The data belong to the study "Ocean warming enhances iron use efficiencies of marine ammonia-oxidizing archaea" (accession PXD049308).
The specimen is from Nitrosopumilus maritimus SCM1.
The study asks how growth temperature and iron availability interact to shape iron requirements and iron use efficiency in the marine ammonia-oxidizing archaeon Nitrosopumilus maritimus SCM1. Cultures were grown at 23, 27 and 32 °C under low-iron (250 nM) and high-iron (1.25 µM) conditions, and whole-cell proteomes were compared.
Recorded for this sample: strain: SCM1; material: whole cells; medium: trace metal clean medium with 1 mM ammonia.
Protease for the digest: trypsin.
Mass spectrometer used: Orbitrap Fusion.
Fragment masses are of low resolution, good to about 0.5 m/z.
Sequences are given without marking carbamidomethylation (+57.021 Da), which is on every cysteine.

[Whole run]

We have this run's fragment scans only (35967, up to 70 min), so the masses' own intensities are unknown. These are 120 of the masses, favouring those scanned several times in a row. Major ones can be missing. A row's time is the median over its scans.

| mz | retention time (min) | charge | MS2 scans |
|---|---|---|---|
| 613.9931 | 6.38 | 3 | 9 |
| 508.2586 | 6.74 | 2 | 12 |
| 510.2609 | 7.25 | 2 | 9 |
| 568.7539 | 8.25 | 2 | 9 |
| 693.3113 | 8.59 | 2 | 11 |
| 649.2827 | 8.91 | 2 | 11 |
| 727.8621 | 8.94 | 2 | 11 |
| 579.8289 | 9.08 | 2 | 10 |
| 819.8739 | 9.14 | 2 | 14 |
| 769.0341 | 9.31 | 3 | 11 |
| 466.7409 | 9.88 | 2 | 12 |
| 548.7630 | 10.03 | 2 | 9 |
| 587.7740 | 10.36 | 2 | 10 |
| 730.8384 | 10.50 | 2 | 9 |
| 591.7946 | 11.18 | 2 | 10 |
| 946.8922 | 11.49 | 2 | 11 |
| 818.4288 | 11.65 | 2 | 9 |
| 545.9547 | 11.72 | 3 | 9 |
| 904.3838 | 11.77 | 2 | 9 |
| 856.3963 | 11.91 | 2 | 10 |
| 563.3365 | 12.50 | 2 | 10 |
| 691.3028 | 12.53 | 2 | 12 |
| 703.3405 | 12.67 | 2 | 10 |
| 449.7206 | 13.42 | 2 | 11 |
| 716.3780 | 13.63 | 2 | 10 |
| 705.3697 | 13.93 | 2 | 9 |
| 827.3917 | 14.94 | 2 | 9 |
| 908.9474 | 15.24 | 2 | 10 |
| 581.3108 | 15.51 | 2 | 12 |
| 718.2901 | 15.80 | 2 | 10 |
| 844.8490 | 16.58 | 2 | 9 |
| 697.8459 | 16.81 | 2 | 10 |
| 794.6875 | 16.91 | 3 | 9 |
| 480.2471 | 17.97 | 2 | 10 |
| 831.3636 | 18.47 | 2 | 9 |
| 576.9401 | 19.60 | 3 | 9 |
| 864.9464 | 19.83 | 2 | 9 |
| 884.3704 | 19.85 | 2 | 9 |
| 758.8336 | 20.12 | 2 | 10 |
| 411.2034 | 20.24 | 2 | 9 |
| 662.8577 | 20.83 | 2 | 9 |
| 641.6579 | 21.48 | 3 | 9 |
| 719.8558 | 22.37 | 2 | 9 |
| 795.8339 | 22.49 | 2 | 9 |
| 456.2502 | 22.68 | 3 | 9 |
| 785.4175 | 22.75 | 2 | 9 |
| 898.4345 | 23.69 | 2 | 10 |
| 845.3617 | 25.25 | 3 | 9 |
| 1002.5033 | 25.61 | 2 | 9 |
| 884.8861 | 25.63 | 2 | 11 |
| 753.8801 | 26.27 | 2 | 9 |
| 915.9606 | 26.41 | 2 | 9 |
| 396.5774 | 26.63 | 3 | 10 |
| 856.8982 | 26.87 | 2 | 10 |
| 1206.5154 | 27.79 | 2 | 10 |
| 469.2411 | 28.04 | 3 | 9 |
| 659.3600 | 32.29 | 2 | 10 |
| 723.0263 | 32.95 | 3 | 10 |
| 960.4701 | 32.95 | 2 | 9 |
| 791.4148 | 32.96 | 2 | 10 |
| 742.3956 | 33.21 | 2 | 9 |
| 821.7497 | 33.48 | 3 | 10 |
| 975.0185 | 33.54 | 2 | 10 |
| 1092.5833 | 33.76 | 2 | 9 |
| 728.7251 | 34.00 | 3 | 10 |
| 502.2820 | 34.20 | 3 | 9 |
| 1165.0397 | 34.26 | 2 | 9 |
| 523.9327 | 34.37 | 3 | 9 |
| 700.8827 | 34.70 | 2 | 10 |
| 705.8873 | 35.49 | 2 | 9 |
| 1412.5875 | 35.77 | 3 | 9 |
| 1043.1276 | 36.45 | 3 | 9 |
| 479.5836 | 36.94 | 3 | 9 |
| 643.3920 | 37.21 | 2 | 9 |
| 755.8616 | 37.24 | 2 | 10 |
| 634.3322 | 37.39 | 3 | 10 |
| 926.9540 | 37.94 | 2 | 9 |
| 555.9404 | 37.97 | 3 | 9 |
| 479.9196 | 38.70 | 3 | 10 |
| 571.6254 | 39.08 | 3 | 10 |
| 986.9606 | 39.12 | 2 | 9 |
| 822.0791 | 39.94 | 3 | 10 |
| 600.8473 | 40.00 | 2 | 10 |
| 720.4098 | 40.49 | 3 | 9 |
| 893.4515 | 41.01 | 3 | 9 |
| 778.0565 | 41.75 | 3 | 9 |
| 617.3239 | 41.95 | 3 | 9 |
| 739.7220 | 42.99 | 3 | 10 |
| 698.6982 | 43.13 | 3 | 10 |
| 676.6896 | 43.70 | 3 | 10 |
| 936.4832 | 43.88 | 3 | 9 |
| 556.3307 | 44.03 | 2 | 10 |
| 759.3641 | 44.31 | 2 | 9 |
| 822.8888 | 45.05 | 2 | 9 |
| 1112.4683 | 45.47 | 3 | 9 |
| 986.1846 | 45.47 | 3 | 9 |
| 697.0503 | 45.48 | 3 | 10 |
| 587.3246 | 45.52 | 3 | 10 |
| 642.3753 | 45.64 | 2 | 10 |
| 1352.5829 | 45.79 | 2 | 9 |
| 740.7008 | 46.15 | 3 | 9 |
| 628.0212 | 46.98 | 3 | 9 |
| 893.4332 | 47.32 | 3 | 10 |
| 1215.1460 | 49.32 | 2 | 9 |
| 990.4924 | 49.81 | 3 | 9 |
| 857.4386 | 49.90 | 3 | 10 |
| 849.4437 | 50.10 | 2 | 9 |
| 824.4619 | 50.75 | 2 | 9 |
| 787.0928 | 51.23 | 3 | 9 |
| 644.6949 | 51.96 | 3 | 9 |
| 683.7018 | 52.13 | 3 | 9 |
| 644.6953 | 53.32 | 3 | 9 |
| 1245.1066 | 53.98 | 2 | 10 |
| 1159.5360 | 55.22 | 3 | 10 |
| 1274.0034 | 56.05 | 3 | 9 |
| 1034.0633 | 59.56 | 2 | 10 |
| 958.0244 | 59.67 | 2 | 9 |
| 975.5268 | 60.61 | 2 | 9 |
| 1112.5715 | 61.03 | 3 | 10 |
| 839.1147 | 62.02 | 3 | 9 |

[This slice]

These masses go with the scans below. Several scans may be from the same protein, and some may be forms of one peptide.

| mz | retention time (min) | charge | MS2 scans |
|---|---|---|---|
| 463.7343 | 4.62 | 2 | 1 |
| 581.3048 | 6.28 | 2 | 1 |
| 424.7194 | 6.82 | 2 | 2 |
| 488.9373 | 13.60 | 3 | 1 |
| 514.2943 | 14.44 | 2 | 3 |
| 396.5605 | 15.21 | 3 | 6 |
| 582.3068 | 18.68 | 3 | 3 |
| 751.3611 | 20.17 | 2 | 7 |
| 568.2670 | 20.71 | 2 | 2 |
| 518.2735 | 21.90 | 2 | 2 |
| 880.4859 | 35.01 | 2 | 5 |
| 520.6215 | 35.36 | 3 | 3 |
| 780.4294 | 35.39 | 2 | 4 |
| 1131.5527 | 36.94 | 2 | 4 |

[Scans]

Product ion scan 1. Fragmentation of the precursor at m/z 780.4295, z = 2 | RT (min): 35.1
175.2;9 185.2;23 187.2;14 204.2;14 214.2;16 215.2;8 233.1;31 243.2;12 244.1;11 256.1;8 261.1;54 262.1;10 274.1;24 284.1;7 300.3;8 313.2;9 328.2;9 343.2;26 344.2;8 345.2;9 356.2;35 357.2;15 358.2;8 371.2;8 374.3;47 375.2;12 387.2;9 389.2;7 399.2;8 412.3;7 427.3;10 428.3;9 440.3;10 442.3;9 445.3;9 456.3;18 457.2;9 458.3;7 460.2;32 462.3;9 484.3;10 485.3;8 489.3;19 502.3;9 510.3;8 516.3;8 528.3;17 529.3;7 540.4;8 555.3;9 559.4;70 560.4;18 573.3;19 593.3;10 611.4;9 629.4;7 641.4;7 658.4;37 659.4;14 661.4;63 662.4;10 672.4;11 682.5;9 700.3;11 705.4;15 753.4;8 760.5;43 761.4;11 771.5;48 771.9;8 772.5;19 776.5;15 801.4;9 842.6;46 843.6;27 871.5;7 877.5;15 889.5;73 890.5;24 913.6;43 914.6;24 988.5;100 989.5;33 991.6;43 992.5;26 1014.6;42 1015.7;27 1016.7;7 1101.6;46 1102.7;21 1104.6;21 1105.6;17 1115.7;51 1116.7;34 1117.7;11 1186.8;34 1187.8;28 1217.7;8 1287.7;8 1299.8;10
Assignments: 187.2 y2-NH3 | 204.2 y2 | 233.1 a2 | 243.2 b2-H2O | 261.1 b2 | 300.3 y3-NH3 | 356.2 b3-H2O or y4-H2O | 374.3 y4 | 375.2 y4 iso1 | 427.3 b4-H2O | 445.3 b4 | 484.3 y5-H2O | 502.3 y5 | 528.3 b5-H2O | 559.4 y6 | 560.4 y6 iso1 | 629.4 b6-H2O | 658.4 y7 | 659.4 y7 iso1 | 700.3 b7-H2O | 753.4 y8-H2O | 842.6 y9 | 843.6 y9 iso1 | 913.6 y10 | 914.6 y10 iso1 | 1014.6 y11 | 1015.7 y11 iso1 | 1115.7 y12 | 1116.7 y12 iso1 | 1186.8 y13 | 1187.8 y13 iso1 | 1299.8 y14
Putative IDs:
* EMLATTAALVGQGLGK (confidence 0.99)
Protein: Dihydroxy-acid dehydratase (ilvD, A9A271)

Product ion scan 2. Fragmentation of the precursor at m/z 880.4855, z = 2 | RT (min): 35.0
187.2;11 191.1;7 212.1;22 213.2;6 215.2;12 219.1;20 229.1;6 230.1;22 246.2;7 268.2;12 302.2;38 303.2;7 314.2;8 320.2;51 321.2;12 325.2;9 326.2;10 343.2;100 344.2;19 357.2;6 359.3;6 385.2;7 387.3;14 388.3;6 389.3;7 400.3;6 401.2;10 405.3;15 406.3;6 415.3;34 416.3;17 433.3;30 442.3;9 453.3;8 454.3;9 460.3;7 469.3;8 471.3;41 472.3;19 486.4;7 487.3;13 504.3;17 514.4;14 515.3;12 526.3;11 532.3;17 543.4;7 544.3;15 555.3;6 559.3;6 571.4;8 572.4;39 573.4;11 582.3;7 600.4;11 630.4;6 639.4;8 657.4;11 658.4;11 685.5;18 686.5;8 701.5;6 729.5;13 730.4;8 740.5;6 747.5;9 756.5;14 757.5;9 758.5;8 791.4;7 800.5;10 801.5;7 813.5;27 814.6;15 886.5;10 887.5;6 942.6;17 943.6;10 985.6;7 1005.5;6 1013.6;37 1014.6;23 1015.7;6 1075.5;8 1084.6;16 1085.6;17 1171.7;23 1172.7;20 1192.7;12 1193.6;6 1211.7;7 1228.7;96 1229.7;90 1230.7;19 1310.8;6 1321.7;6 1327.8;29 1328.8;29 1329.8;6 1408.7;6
Assignments: 191.1 a2 | 219.1 b2 | 229.1 y2-NH3 | 246.2 y2 | 302.2 b3-H2O | 320.2 b3 | 325.2 y3-H2O | 326.2 y3-NH3 | 343.2 y3 | 405.3 a4 | 415.3 b4-H2O | 433.3 b4 | 453.3 y4-H2O | 454.3 y4-NH3 | 471.3 y4 | 504.3 a5 | 514.4 b5-H2O | 532.3 b5 | 555.3 y5-NH3 | 571.4 b6-H2O | 572.4 y5 | 573.4 y5 iso1 | 658.4 b7-H2O | 685.5 y6 | 686.5 y6 iso1 | 729.5 b8-H2O | 747.5 b8 | 756.5 y7 | 800.5 b9-H2O | 813.5 y8 | 814.6 y8 iso1 | 942.6 y9 | 943.6 y9 iso1 | 1013.6 y10 | 1014.6 y10 iso1 | 1075.5 b12 | 1084.6 y11 | 1171.7 y12 | 1172.7 y12 iso1 | 1211.7 y13-NH3 | 1228.7 y13 | 1229.7 y13 iso1 | 1310.8 y14-NH3 | 1327.8 y14 | 1328.8 y14 iso1
Putative IDs:
* FATLVGSAAEGAITKPNL (confidence 0.99)
Protein: Dihydroxy-acid dehydratase (ilvD, A9A271)

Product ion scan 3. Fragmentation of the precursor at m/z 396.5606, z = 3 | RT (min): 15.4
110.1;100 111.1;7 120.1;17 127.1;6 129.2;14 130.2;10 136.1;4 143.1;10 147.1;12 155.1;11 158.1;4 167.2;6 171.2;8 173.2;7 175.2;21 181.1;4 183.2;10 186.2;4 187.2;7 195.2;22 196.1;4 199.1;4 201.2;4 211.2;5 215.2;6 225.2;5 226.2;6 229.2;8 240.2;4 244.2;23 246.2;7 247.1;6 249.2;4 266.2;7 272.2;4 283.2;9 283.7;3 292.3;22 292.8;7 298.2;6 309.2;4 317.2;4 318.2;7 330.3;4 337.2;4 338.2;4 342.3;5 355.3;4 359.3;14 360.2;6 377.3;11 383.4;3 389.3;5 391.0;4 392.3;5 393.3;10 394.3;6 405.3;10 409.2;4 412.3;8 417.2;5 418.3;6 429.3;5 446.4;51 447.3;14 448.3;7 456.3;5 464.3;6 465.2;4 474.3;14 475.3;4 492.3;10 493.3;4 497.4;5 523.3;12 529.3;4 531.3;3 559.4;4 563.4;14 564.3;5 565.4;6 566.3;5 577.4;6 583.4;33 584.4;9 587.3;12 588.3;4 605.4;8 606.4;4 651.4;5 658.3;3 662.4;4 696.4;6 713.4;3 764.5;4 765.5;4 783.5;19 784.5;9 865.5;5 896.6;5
Assignments: 110.1 imm H | 167.2 a2 | 175.2 y1 | 195.2 b2 | 229.2 y2-NH3 | 246.2 y2 | 283.2 y5-H2O^2 | 292.3 b3 or y5^2 | 359.3 y3 | 377.3 a4 | 392.3 y7^2 | 405.3 b4 | 446.4 y4 | 447.3 y4 iso1 | 474.3 b5-H2O | 475.3 b5-H2O iso1 | 492.3 b5 | 493.3 b5 iso1 | 497.4 y9^2 | 583.4 y5 | 584.4 y5 iso1 | 587.3 b6-H2O | 588.3 b6-H2O iso1 | 605.4 b6 | 606.4 b6 iso1 | 696.4 y6 | 783.5 y7 | 784.5 y7 iso1 | 896.6 y8
Putative IDs:
* HGPISIHSLAR (confidence 0.99)
Protein: Proteasome subunit beta 2 (psmB2, A9A2U7)

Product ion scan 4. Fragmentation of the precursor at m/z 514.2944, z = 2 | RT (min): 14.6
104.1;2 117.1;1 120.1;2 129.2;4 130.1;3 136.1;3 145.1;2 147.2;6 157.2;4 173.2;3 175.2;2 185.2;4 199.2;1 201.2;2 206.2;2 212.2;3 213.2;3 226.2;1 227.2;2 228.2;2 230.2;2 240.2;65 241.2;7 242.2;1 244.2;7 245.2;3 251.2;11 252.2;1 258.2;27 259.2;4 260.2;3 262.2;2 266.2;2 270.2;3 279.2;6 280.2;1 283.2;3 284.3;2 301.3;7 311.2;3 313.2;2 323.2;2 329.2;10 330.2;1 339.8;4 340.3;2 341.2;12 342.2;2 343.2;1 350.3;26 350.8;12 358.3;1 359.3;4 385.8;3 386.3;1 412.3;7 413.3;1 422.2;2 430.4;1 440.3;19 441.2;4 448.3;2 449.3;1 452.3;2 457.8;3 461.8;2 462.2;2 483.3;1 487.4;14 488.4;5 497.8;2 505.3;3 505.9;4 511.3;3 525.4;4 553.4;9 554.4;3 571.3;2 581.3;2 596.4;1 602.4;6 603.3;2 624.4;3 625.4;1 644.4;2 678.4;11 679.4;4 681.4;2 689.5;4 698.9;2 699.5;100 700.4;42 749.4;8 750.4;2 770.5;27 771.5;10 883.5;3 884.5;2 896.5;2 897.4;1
Assignments: 129.2 y1-H2O | 147.2 y1 | 230.2 a3 | 240.2 b3-H2O | 244.2 y5^2 | 258.2 b3 | 260.2 y2 | 301.3 a4 | 311.2 b4-H2O | 329.2 b4 | 341.2 y3-H2O or y7-H2O^2 | 350.3 y7^2 | 359.3 y3 | 385.8 y8^2 | 487.4 y5 | 488.4 y5 iso1 | 602.4 y6 | 603.3 y6 iso1 | 681.4 y7-H2O | 699.5 y7 | 700.4 y7 iso1 | 770.5 y8 | 771.5 y8 iso1 | 883.5 y9 | 884.5 y9 iso1
Putative IDs:
* GSLAPDGAVIK (confidence 0.99)
Protein: Dihydroxy-acid dehydratase (ilvD, A9A271)

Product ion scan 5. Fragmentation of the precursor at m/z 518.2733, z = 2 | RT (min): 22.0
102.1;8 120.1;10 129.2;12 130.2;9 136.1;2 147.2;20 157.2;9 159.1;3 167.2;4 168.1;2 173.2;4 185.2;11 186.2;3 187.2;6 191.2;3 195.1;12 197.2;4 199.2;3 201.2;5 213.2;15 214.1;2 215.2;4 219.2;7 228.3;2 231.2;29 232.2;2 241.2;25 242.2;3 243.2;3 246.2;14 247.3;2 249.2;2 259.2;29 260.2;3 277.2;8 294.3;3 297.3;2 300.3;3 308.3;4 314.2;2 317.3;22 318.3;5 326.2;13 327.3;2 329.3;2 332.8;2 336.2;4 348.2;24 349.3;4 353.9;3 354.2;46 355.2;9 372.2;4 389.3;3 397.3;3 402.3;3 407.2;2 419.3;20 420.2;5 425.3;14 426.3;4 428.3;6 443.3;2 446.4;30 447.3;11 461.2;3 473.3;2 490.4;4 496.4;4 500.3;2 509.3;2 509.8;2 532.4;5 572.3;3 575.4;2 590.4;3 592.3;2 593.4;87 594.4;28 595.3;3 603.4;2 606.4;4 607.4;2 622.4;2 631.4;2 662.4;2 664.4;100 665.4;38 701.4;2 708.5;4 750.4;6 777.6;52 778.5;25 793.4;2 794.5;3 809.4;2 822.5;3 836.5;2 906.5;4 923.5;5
Assignments: 102.1 a1 | 120.1 imm F | 129.2 y1-H2O | 147.2 y1 | 228.3 y2-H2O | 231.2 a2 | 241.2 b2-H2O | 246.2 y2 | 259.2 b2 | 300.3 y3-NH3 | 317.3 y3 | 354.2 b3-H2O | 355.2 b3-H2O iso1 | 372.2 b3 | 425.3 b4-H2O | 426.3 b4-H2O iso1 | 428.3 y4-H2O | 443.3 b4 | 446.4 y4 | 447.3 y4 iso1 | 572.3 b5-H2O | 575.4 y5-H2O | 590.4 b5 | 593.4 y5 | 594.4 y5 iso1 | 664.4 y6 | 665.4 y6 iso1 | 701.4 b6-H2O | 777.6 y7 | 778.5 y7 iso1 | 906.5 y8
Putative IDs:
* EELAFEAVK (confidence 0.99)
Protein: Dihydroxy-acid dehydratase (ilvD, A9A271)

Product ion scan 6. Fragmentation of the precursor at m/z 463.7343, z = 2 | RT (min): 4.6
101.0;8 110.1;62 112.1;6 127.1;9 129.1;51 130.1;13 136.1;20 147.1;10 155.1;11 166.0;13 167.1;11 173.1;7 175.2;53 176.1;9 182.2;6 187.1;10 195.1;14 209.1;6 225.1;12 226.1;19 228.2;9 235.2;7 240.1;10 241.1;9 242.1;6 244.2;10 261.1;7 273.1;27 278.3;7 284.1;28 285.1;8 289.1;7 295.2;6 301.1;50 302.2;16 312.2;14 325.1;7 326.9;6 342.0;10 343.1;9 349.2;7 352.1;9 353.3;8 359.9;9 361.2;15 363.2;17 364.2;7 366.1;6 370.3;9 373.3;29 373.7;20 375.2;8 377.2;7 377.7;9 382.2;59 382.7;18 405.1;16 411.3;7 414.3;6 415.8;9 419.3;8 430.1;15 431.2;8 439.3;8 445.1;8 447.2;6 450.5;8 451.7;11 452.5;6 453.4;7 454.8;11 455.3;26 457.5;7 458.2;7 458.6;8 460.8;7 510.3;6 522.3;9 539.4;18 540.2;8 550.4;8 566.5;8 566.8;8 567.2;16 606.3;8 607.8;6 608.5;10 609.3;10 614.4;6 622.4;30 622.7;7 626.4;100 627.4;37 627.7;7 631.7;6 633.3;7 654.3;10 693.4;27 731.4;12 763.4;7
Assignments: 110.1 imm H | 175.2 y1 | 273.1 a2 | 295.2 y2-NH3 | 301.1 b2 | 312.2 y2 | 370.3 b3-H2O | 382.2 y6^2 | 454.8 parent-H2O^2 | 539.4 y4 | 540.2 y4 iso1 | 626.4 y5 | 627.4 y5 iso1 | 763.4 y6
Putative IDs:
* YHSNLHR (confidence 0.99)
Protein: Proteasome subunit beta 2 (psmB2, A9A2U7)

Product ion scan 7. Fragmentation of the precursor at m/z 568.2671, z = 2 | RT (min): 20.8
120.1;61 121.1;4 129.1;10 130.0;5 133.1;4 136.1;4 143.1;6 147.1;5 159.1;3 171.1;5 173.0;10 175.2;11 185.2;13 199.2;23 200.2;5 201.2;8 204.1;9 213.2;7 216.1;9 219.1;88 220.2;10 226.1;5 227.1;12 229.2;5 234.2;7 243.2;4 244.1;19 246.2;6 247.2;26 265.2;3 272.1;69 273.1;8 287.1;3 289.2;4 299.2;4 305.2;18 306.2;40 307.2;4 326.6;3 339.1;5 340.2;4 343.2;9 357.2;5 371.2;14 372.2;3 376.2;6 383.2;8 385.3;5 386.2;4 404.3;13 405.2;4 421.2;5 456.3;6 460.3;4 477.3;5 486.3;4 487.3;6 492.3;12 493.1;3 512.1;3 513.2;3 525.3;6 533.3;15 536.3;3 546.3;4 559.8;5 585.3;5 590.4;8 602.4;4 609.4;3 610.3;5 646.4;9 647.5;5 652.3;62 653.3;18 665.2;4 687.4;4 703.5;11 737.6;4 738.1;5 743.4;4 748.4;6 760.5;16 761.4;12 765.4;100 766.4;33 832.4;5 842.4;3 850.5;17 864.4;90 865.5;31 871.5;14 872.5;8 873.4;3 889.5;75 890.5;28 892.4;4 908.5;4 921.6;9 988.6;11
Assignments: 173.0 b2 | 175.2 y1 | 244.1 a3 | 272.1 b3 | 289.2 y2-NH3 | 306.2 y2 | 343.2 a4 | 371.2 b4 | 372.2 b4 iso1 | 404.3 y3-NH3 | 405.2 y3-NH3 iso1 | 421.2 y3 | 456.3 a5 | 492.3 y4 | 493.1 y4 iso1 | 652.3 y5 | 653.3 y5 iso1 | 687.4 a7 | 748.4 y6-NH3 | 765.4 y6 | 766.4 y6 iso1 | 864.4 y7 | 865.5 y7 iso1
Putative IDs:
* DGVVLCADMR (confidence 0.99)
Protein: Proteasome subunit beta 2 (psmB2, A9A2U7)

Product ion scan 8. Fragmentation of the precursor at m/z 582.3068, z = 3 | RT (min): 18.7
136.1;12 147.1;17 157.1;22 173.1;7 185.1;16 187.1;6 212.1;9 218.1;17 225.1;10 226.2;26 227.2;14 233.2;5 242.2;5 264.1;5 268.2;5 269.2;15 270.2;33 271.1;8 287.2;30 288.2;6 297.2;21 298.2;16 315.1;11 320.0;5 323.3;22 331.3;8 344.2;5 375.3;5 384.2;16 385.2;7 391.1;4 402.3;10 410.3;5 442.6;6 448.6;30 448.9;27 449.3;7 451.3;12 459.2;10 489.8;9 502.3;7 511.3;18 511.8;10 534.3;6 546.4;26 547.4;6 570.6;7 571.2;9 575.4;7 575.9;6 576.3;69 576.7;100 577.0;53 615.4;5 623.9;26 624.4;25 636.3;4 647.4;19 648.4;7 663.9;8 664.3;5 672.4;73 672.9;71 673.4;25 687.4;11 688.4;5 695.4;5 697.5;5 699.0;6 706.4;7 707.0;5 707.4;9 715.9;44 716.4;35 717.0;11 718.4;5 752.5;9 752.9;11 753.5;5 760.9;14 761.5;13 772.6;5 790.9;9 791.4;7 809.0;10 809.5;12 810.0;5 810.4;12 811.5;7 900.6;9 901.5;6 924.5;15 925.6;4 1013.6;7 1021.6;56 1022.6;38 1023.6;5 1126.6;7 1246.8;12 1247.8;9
Assignments: 136.1 imm Y | 147.1 y1 | 218.1 y2 | 287.2 a2 | 297.2 b2-H2O | 315.1 b2 | 331.3 y3 | 402.3 b3 or y4 | 448.9 y13^3 | 459.2 y5 or b8-H2O^2 | 511.3 y10^2 | 546.4 y6 | 547.4 y6 iso1 | 575.4 y11^2 | 576.7 parent-H2O^3 | 623.9 y12^2 | 647.4 y7 | 648.4 y7 iso1 | 672.4 y13^2 or b12^2 | 706.4 b6-H2O | 707.0 y14-H2O^2 | 715.9 y14^2 | 790.9 b15-H2O^2 | 809.0 y15^2 | 810.4 y8 | 811.5 y8 iso1 | 924.5 y9 | 925.6 y9 iso1 | 1021.6 y10 | 1022.6 y10 iso1 | 1246.8 y12 | 1247.8 y12 iso1
Putative IDs:
* QWSPPKPNYTSGALAK (confidence 0.99)
Protein: Dihydroxy-acid dehydratase (ilvD, A9A271)

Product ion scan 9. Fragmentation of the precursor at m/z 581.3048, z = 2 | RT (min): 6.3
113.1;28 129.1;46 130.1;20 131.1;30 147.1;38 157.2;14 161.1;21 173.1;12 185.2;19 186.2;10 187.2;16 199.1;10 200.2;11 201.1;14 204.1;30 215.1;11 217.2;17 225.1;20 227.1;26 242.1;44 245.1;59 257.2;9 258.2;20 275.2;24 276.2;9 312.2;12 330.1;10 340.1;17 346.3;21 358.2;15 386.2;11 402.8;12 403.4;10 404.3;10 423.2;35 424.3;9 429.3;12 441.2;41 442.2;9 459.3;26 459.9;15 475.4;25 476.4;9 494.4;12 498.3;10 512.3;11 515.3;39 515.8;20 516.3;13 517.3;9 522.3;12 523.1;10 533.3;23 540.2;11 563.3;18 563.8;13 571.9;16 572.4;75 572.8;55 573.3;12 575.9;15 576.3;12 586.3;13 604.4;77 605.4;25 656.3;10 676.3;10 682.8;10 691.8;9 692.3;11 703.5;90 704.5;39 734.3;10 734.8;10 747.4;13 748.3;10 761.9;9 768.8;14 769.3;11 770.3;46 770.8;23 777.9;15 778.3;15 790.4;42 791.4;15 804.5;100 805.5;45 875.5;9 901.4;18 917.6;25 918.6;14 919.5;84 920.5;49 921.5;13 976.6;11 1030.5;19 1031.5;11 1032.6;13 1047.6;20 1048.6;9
Assignments: 129.1 y1-H2O | 147.1 y1 | 217.2 a2 | 227.1 b2-H2O | 245.1 b2 | 257.2 y2-H2O | 258.2 y2-NH3 | 275.2 y2 | 330.1 a3 | 340.1 b3-H2O | 346.3 y3 | 358.2 b3 | 402.8 y7^2 | 441.2 b4-H2O | 442.2 b4-H2O iso1 | 459.3 b4 | 475.4 y4 | 476.4 y4 iso1 | 572.4 parent-H2O^2 | 604.4 y5 | 605.4 y5 iso1 | 703.5 y6 | 704.5 y6 iso1 | 804.5 y7 | 805.5 y7 iso1 | 917.6 y8 | 918.6 y8 iso1 | 1032.6 y9
Putative IDs:
* EDLTVEEAKK (confidence 0.99)
Protein: Proteasome subunit beta 2 (psmB2, A9A2U7)

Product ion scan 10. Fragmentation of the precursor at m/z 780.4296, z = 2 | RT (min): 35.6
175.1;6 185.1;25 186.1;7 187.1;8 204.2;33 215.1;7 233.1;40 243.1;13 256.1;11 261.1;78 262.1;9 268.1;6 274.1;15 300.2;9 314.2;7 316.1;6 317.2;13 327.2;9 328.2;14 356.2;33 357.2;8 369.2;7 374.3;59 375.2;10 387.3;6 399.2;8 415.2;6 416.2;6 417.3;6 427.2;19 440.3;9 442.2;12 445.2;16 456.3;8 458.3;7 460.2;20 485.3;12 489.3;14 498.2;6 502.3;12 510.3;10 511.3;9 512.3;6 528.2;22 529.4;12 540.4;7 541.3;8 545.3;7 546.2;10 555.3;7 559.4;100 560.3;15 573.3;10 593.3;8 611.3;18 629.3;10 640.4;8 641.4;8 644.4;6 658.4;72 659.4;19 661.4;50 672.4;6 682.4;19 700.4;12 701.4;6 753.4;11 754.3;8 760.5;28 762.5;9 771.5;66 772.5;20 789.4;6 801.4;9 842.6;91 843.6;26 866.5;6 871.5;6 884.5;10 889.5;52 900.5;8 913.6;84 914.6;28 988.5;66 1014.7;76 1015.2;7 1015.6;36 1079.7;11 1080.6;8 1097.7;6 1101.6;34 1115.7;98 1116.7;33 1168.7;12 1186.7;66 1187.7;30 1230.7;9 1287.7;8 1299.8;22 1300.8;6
Same precursor as scan 1 and at about the same time. Shared peaks include that scan's y6, y7, y9, y10, y11, y12, y13 and y14.
Assignments: 204.2 y2 | 233.1 a2 | 243.1 b2-H2O | 261.1 b2 | 317.2 y3 | 356.2 b3-H2O or y4-H2O | 374.3 y4 or b3 | 417.3 a4 | 427.2 b4-H2O | 445.2 b4 | 502.3 y5 | 528.2 b5-H2O | 546.2 b5 | 559.4 y6 | 560.3 y6 iso1 | 629.3 b6-H2O | 640.4 y7-H2O | 658.4 y7 | 659.4 y7 iso1 | 700.4 b7-H2O | 701.4 b7-H2O iso1 | 789.4 b8 | 842.6 y9 | 843.6 y9 iso1 | 884.5 b9-H2O | 913.6 y10 | 914.6 y10 iso1 | 1014.7 y11 | 1097.7 y12-H2O | 1115.7 y12 | 1116.7 y12 iso1 | 1168.7 y13-H2O or b12-H2O | 1186.7 y13 | 1187.7 y13 iso1 | 1299.8 y14 | 1300.8 y14 iso1
Putative IDs:
* EMLATTAALVGQGLGK (confidence 0.99)
Protein: Dihydroxy-acid dehydratase (ilvD, A9A271)

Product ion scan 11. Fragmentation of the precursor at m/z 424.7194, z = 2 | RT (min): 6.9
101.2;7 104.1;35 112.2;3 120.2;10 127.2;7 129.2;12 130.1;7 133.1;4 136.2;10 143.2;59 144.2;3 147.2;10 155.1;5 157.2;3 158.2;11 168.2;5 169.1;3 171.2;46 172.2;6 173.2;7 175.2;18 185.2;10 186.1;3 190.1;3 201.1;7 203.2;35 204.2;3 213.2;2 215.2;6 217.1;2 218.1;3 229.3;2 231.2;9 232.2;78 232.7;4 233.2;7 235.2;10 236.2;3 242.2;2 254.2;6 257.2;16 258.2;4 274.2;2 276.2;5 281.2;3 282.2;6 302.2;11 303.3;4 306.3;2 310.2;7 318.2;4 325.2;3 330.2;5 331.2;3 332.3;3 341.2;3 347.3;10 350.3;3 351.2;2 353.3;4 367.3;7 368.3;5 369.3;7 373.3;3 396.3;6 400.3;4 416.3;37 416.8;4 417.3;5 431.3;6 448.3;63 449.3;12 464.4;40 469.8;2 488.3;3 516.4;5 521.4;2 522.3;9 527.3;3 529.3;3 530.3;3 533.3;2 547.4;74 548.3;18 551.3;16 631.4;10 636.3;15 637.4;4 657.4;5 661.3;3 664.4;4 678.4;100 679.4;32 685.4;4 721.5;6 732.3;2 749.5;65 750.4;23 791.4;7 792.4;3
Assignments: 104.1 imm M | 143.2 a2 | 157.2 y1-H2O | 158.2 y1-NH3 | 171.2 b2 | 175.2 y1 | 215.2 y2-NH3 | 232.2 y2 | 302.2 b3 | 330.2 y3-NH3 | 347.3 y3 | 431.3 y4-NH3 | 448.3 y4 | 449.3 y4 iso1 | 529.3 y5-H2O | 547.4 y5 | 548.3 y5 iso1 | 661.3 y6-NH3 | 678.4 y6 | 679.4 y6 iso1 | 749.5 y7 | 750.4 y7 iso1
Putative IDs:
* VAMVTDGR (confidence 0.99)
Protein: Dihydroxy-acid dehydratase (ilvD, A9A271)

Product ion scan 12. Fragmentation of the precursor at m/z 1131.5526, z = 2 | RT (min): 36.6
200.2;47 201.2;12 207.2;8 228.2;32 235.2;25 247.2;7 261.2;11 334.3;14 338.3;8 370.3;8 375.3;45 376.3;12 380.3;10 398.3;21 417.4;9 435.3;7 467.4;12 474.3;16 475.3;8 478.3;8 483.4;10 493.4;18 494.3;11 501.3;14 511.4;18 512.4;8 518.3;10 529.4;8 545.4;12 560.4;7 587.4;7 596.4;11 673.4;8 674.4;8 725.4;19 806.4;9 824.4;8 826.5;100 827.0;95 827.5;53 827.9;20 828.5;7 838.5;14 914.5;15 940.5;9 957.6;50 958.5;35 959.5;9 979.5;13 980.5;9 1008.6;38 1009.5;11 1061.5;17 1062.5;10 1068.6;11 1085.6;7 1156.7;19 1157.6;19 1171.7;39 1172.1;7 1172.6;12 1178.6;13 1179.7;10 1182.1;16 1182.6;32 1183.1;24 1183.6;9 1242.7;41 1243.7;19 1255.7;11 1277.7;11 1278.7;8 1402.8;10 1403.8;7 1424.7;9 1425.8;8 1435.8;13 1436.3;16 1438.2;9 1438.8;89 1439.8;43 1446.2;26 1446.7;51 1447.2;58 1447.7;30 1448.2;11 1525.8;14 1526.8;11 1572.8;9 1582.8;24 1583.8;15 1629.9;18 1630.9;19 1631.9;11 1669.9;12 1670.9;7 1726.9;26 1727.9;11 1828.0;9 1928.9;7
Assignments: 207.2 a2 | 235.2 b2 | 334.3 b3 | 338.3 y2 | 417.4 b4-H2O | 435.3 b4 | 467.4 y3 | 518.3 b5-H2O | 596.4 y4 | 725.4 y5 | 806.4 b9-H2O | 824.4 b9 | 826.5 y15-H2O^2 | 838.5 y6 | 914.5 y17^2 | 1008.6 y8 | 1009.5 y8 iso1 | 1171.7 y9 | 1242.7 y10 | 1243.7 y10 iso1 | 1424.7 b15 | 1425.8 b15 iso1 | 1438.8 y12 | 1439.8 y12 iso1 | 1525.8 y13 | 1526.8 y13 iso1 | 1582.8 y14 | 1583.8 y14 iso1 | 1669.9 y15 | 1670.9 y15 iso1 | 1726.9 y16 | 1727.9 y16 iso1 | 1828.0 y17 | 1928.9 y18
Putative IDs:
* AYVTTGSGSPVAYGLLEEEYR (confidence 0.99)
Protein: Proteasome subunit beta 2 (psmB2, A9A2U7)

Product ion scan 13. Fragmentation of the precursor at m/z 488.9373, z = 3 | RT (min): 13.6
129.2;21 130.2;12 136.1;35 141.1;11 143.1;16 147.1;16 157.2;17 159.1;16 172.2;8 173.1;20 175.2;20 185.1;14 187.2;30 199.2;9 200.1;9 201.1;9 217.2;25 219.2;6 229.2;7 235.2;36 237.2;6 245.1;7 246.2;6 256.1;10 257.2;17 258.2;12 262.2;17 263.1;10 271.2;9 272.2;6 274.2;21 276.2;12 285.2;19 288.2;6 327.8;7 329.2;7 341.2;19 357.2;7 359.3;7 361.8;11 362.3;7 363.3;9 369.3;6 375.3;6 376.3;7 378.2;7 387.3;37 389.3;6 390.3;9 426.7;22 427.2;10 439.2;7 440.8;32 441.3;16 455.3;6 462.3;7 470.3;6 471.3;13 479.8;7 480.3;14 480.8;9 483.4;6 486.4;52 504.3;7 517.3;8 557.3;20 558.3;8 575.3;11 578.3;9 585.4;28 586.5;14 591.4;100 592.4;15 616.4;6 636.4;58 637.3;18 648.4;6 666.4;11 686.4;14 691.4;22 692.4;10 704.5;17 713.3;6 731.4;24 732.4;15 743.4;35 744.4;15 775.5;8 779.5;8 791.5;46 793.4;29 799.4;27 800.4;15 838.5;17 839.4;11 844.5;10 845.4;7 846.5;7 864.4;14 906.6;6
Assignments: 129.2 a1 | 157.2 y1-H2O | 175.2 y1 | 288.2 y2 | 329.2 b3 | 361.8 y6^2 | 369.3 y3-H2O | 387.3 y3 | 390.3 y7^2 | 440.8 b8^2 | 486.4 y4 | 557.3 b5 | 558.3 b5 iso1 | 585.4 y5 | 586.5 y5 iso1 | 686.4 b6 | 743.4 b7 | 744.4 b7 iso1 | 779.5 y7
Putative IDs:
* RGDIDEGHVVVIR (confidence 0.99)
Protein: Dihydroxy-acid dehydratase (ilvD, A9A271)

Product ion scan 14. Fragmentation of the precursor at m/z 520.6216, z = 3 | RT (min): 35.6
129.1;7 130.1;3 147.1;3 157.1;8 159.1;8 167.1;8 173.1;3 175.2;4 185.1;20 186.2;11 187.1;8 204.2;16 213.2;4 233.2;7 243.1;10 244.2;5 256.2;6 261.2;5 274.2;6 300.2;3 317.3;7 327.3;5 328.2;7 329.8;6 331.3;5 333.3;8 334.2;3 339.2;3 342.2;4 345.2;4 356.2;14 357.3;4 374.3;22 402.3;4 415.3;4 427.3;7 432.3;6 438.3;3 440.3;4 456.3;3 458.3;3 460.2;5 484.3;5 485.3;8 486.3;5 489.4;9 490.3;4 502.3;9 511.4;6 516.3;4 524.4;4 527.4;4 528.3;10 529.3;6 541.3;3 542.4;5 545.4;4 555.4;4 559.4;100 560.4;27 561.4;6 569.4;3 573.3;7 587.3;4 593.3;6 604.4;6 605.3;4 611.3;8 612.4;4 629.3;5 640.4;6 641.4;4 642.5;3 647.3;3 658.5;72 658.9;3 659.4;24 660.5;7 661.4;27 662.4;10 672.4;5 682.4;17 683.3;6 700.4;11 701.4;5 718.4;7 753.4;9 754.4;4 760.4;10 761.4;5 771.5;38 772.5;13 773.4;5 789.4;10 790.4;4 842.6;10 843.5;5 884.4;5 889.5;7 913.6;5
Same neutral mass as scan 1, at another charge and at about the same time. Shared peaks include scan 1's b2, y2, y4, y5, y6, y7, y9 and y10.
Assignments: 147.1 y1 | 159.1 y3^2 | 204.2 y2 | 233.2 a2 | 243.1 b2-H2O | 261.2 b2 | 317.3 y3 | 356.2 b3-H2O or y4-H2O | 374.3 y4 | 485.3 y5-NH3 | 502.3 y5 | 528.3 b5-H2O | 559.4 y6 | 560.4 y6 iso1 | 629.3 b6-H2O | 647.3 b6 | 658.5 y7 | 700.4 b7-H2O | 701.4 b7-H2O iso1 | 718.4 b7 | 771.5 y8 | 772.5 y8 iso1 | 789.4 b8 | 790.4 b8 iso1 | 842.6 y9 | 843.5 y9 iso1 | 913.6 y10
Putative IDs:
* EMLATTAALVGQGLGK (confidence 0.99)
Protein: Dihydroxy-acid dehydratase (ilvD, A9A271)

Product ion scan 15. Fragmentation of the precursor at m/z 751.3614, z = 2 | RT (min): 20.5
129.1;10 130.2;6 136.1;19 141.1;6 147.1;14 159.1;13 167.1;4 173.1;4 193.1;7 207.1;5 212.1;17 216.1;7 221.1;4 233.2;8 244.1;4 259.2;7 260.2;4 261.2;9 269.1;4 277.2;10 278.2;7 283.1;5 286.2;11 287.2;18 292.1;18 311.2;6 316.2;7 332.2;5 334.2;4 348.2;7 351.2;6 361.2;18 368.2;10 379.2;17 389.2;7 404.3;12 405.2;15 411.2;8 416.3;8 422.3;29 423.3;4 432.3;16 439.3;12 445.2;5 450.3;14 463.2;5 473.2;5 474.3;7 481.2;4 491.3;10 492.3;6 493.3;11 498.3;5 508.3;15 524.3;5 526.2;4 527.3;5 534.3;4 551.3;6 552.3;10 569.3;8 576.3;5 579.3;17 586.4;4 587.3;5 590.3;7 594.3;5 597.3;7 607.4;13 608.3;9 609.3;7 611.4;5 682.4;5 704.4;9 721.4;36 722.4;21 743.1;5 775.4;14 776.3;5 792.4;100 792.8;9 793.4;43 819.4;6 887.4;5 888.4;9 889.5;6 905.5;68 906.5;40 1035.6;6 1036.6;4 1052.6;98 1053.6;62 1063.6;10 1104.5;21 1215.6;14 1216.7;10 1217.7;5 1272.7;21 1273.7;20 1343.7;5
Assignments: 129.1 y1-H2O | 136.1 imm Y | 141.1 b2-H2O | 147.1 y1 | 159.1 b2 | 212.1 b3-H2O | 259.2 a4 | 261.2 y2-NH3 | 269.1 b4-H2O | 278.2 y2 | 287.2 b4 | 361.2 y3-H2O | 379.2 y3 | 422.3 a5 | 432.3 b5-H2O | 450.3 b5 | 493.3 y4 | 569.3 a6 | 579.3 b6-H2O | 590.3 y5-NH3 | 597.3 b6 | 607.4 y5 | 682.4 a7 | 704.4 y6-NH3 | 721.4 y6 | 722.4 y6 iso1 | 775.4 y7-NH3 | 776.3 y7-NH3 iso1 | 792.4 y7 | 887.4 y8-H2O | 888.4 y8-NH3 | 889.5 y8-NH3 iso1 | 905.5 y8 | 906.5 y8 iso1 | 1035.6 y9-NH3 | 1036.6 y9-NH3 iso1 | 1052.6 y9 | 1053.6 y9 iso1 | 1215.6 y10 | 1216.7 y10 iso1 | 1272.7 y11 | 1273.7 y11 iso1 | 1343.7 y12
Putative IDs:
* ASAGYFIANNNTMK (confidence 0.99)
Protein: Proteasome subunit beta 2 (psmB2, A9A2U7)

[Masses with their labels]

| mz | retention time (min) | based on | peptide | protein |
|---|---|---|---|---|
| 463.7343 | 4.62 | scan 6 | YHSNLHR | psmB2 |
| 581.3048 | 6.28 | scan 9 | EDLTVEEAKK | psmB2 |
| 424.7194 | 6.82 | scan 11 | VAMVTDGR | ilvD |
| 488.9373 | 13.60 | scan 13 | RGDIDEGHVVVIR | ilvD |
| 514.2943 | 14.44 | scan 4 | GSLAPDGAVIK | ilvD |
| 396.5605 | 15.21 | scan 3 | HGPISIHSLAR | psmB2 |
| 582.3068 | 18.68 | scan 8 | QWSPPKPNYTSGALAK | ilvD |
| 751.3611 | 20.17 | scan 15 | ASAGYFIANNNTMK | psmB2 |
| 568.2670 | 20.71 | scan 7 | DGVVLCADMR | psmB2 |
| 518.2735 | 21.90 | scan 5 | EELAFEAVK | ilvD |
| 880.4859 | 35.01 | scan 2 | FATLVGSAAEGAITKPNL | ilvD |
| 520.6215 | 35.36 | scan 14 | EMLATTAALVGQGLGK | ilvD |
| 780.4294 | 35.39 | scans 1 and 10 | EMLATTAALVGQGLGK | ilvD |
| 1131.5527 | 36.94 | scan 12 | AYVTTGSGSPVAYGLLEEEYR | psmB2 |

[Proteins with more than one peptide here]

- Scans 1, 2, 4, 5, 8, 10, 11, 13 and 14: 7 peptides of Dihydroxy-acid dehydratase (ilvD, A9A271). These scans cover residues 383-393, 412-433, 445-460, 462-469 and 525-558 of its 558 residues.
- Scans 3, 6, 7, 9, 12 and 15: 6 peptides of Proteasome subunit beta 2 (psmB2, A9A2U7). These scans cover residues 22-45, 73-79, 83-93 and 136-166 of its 210 residues.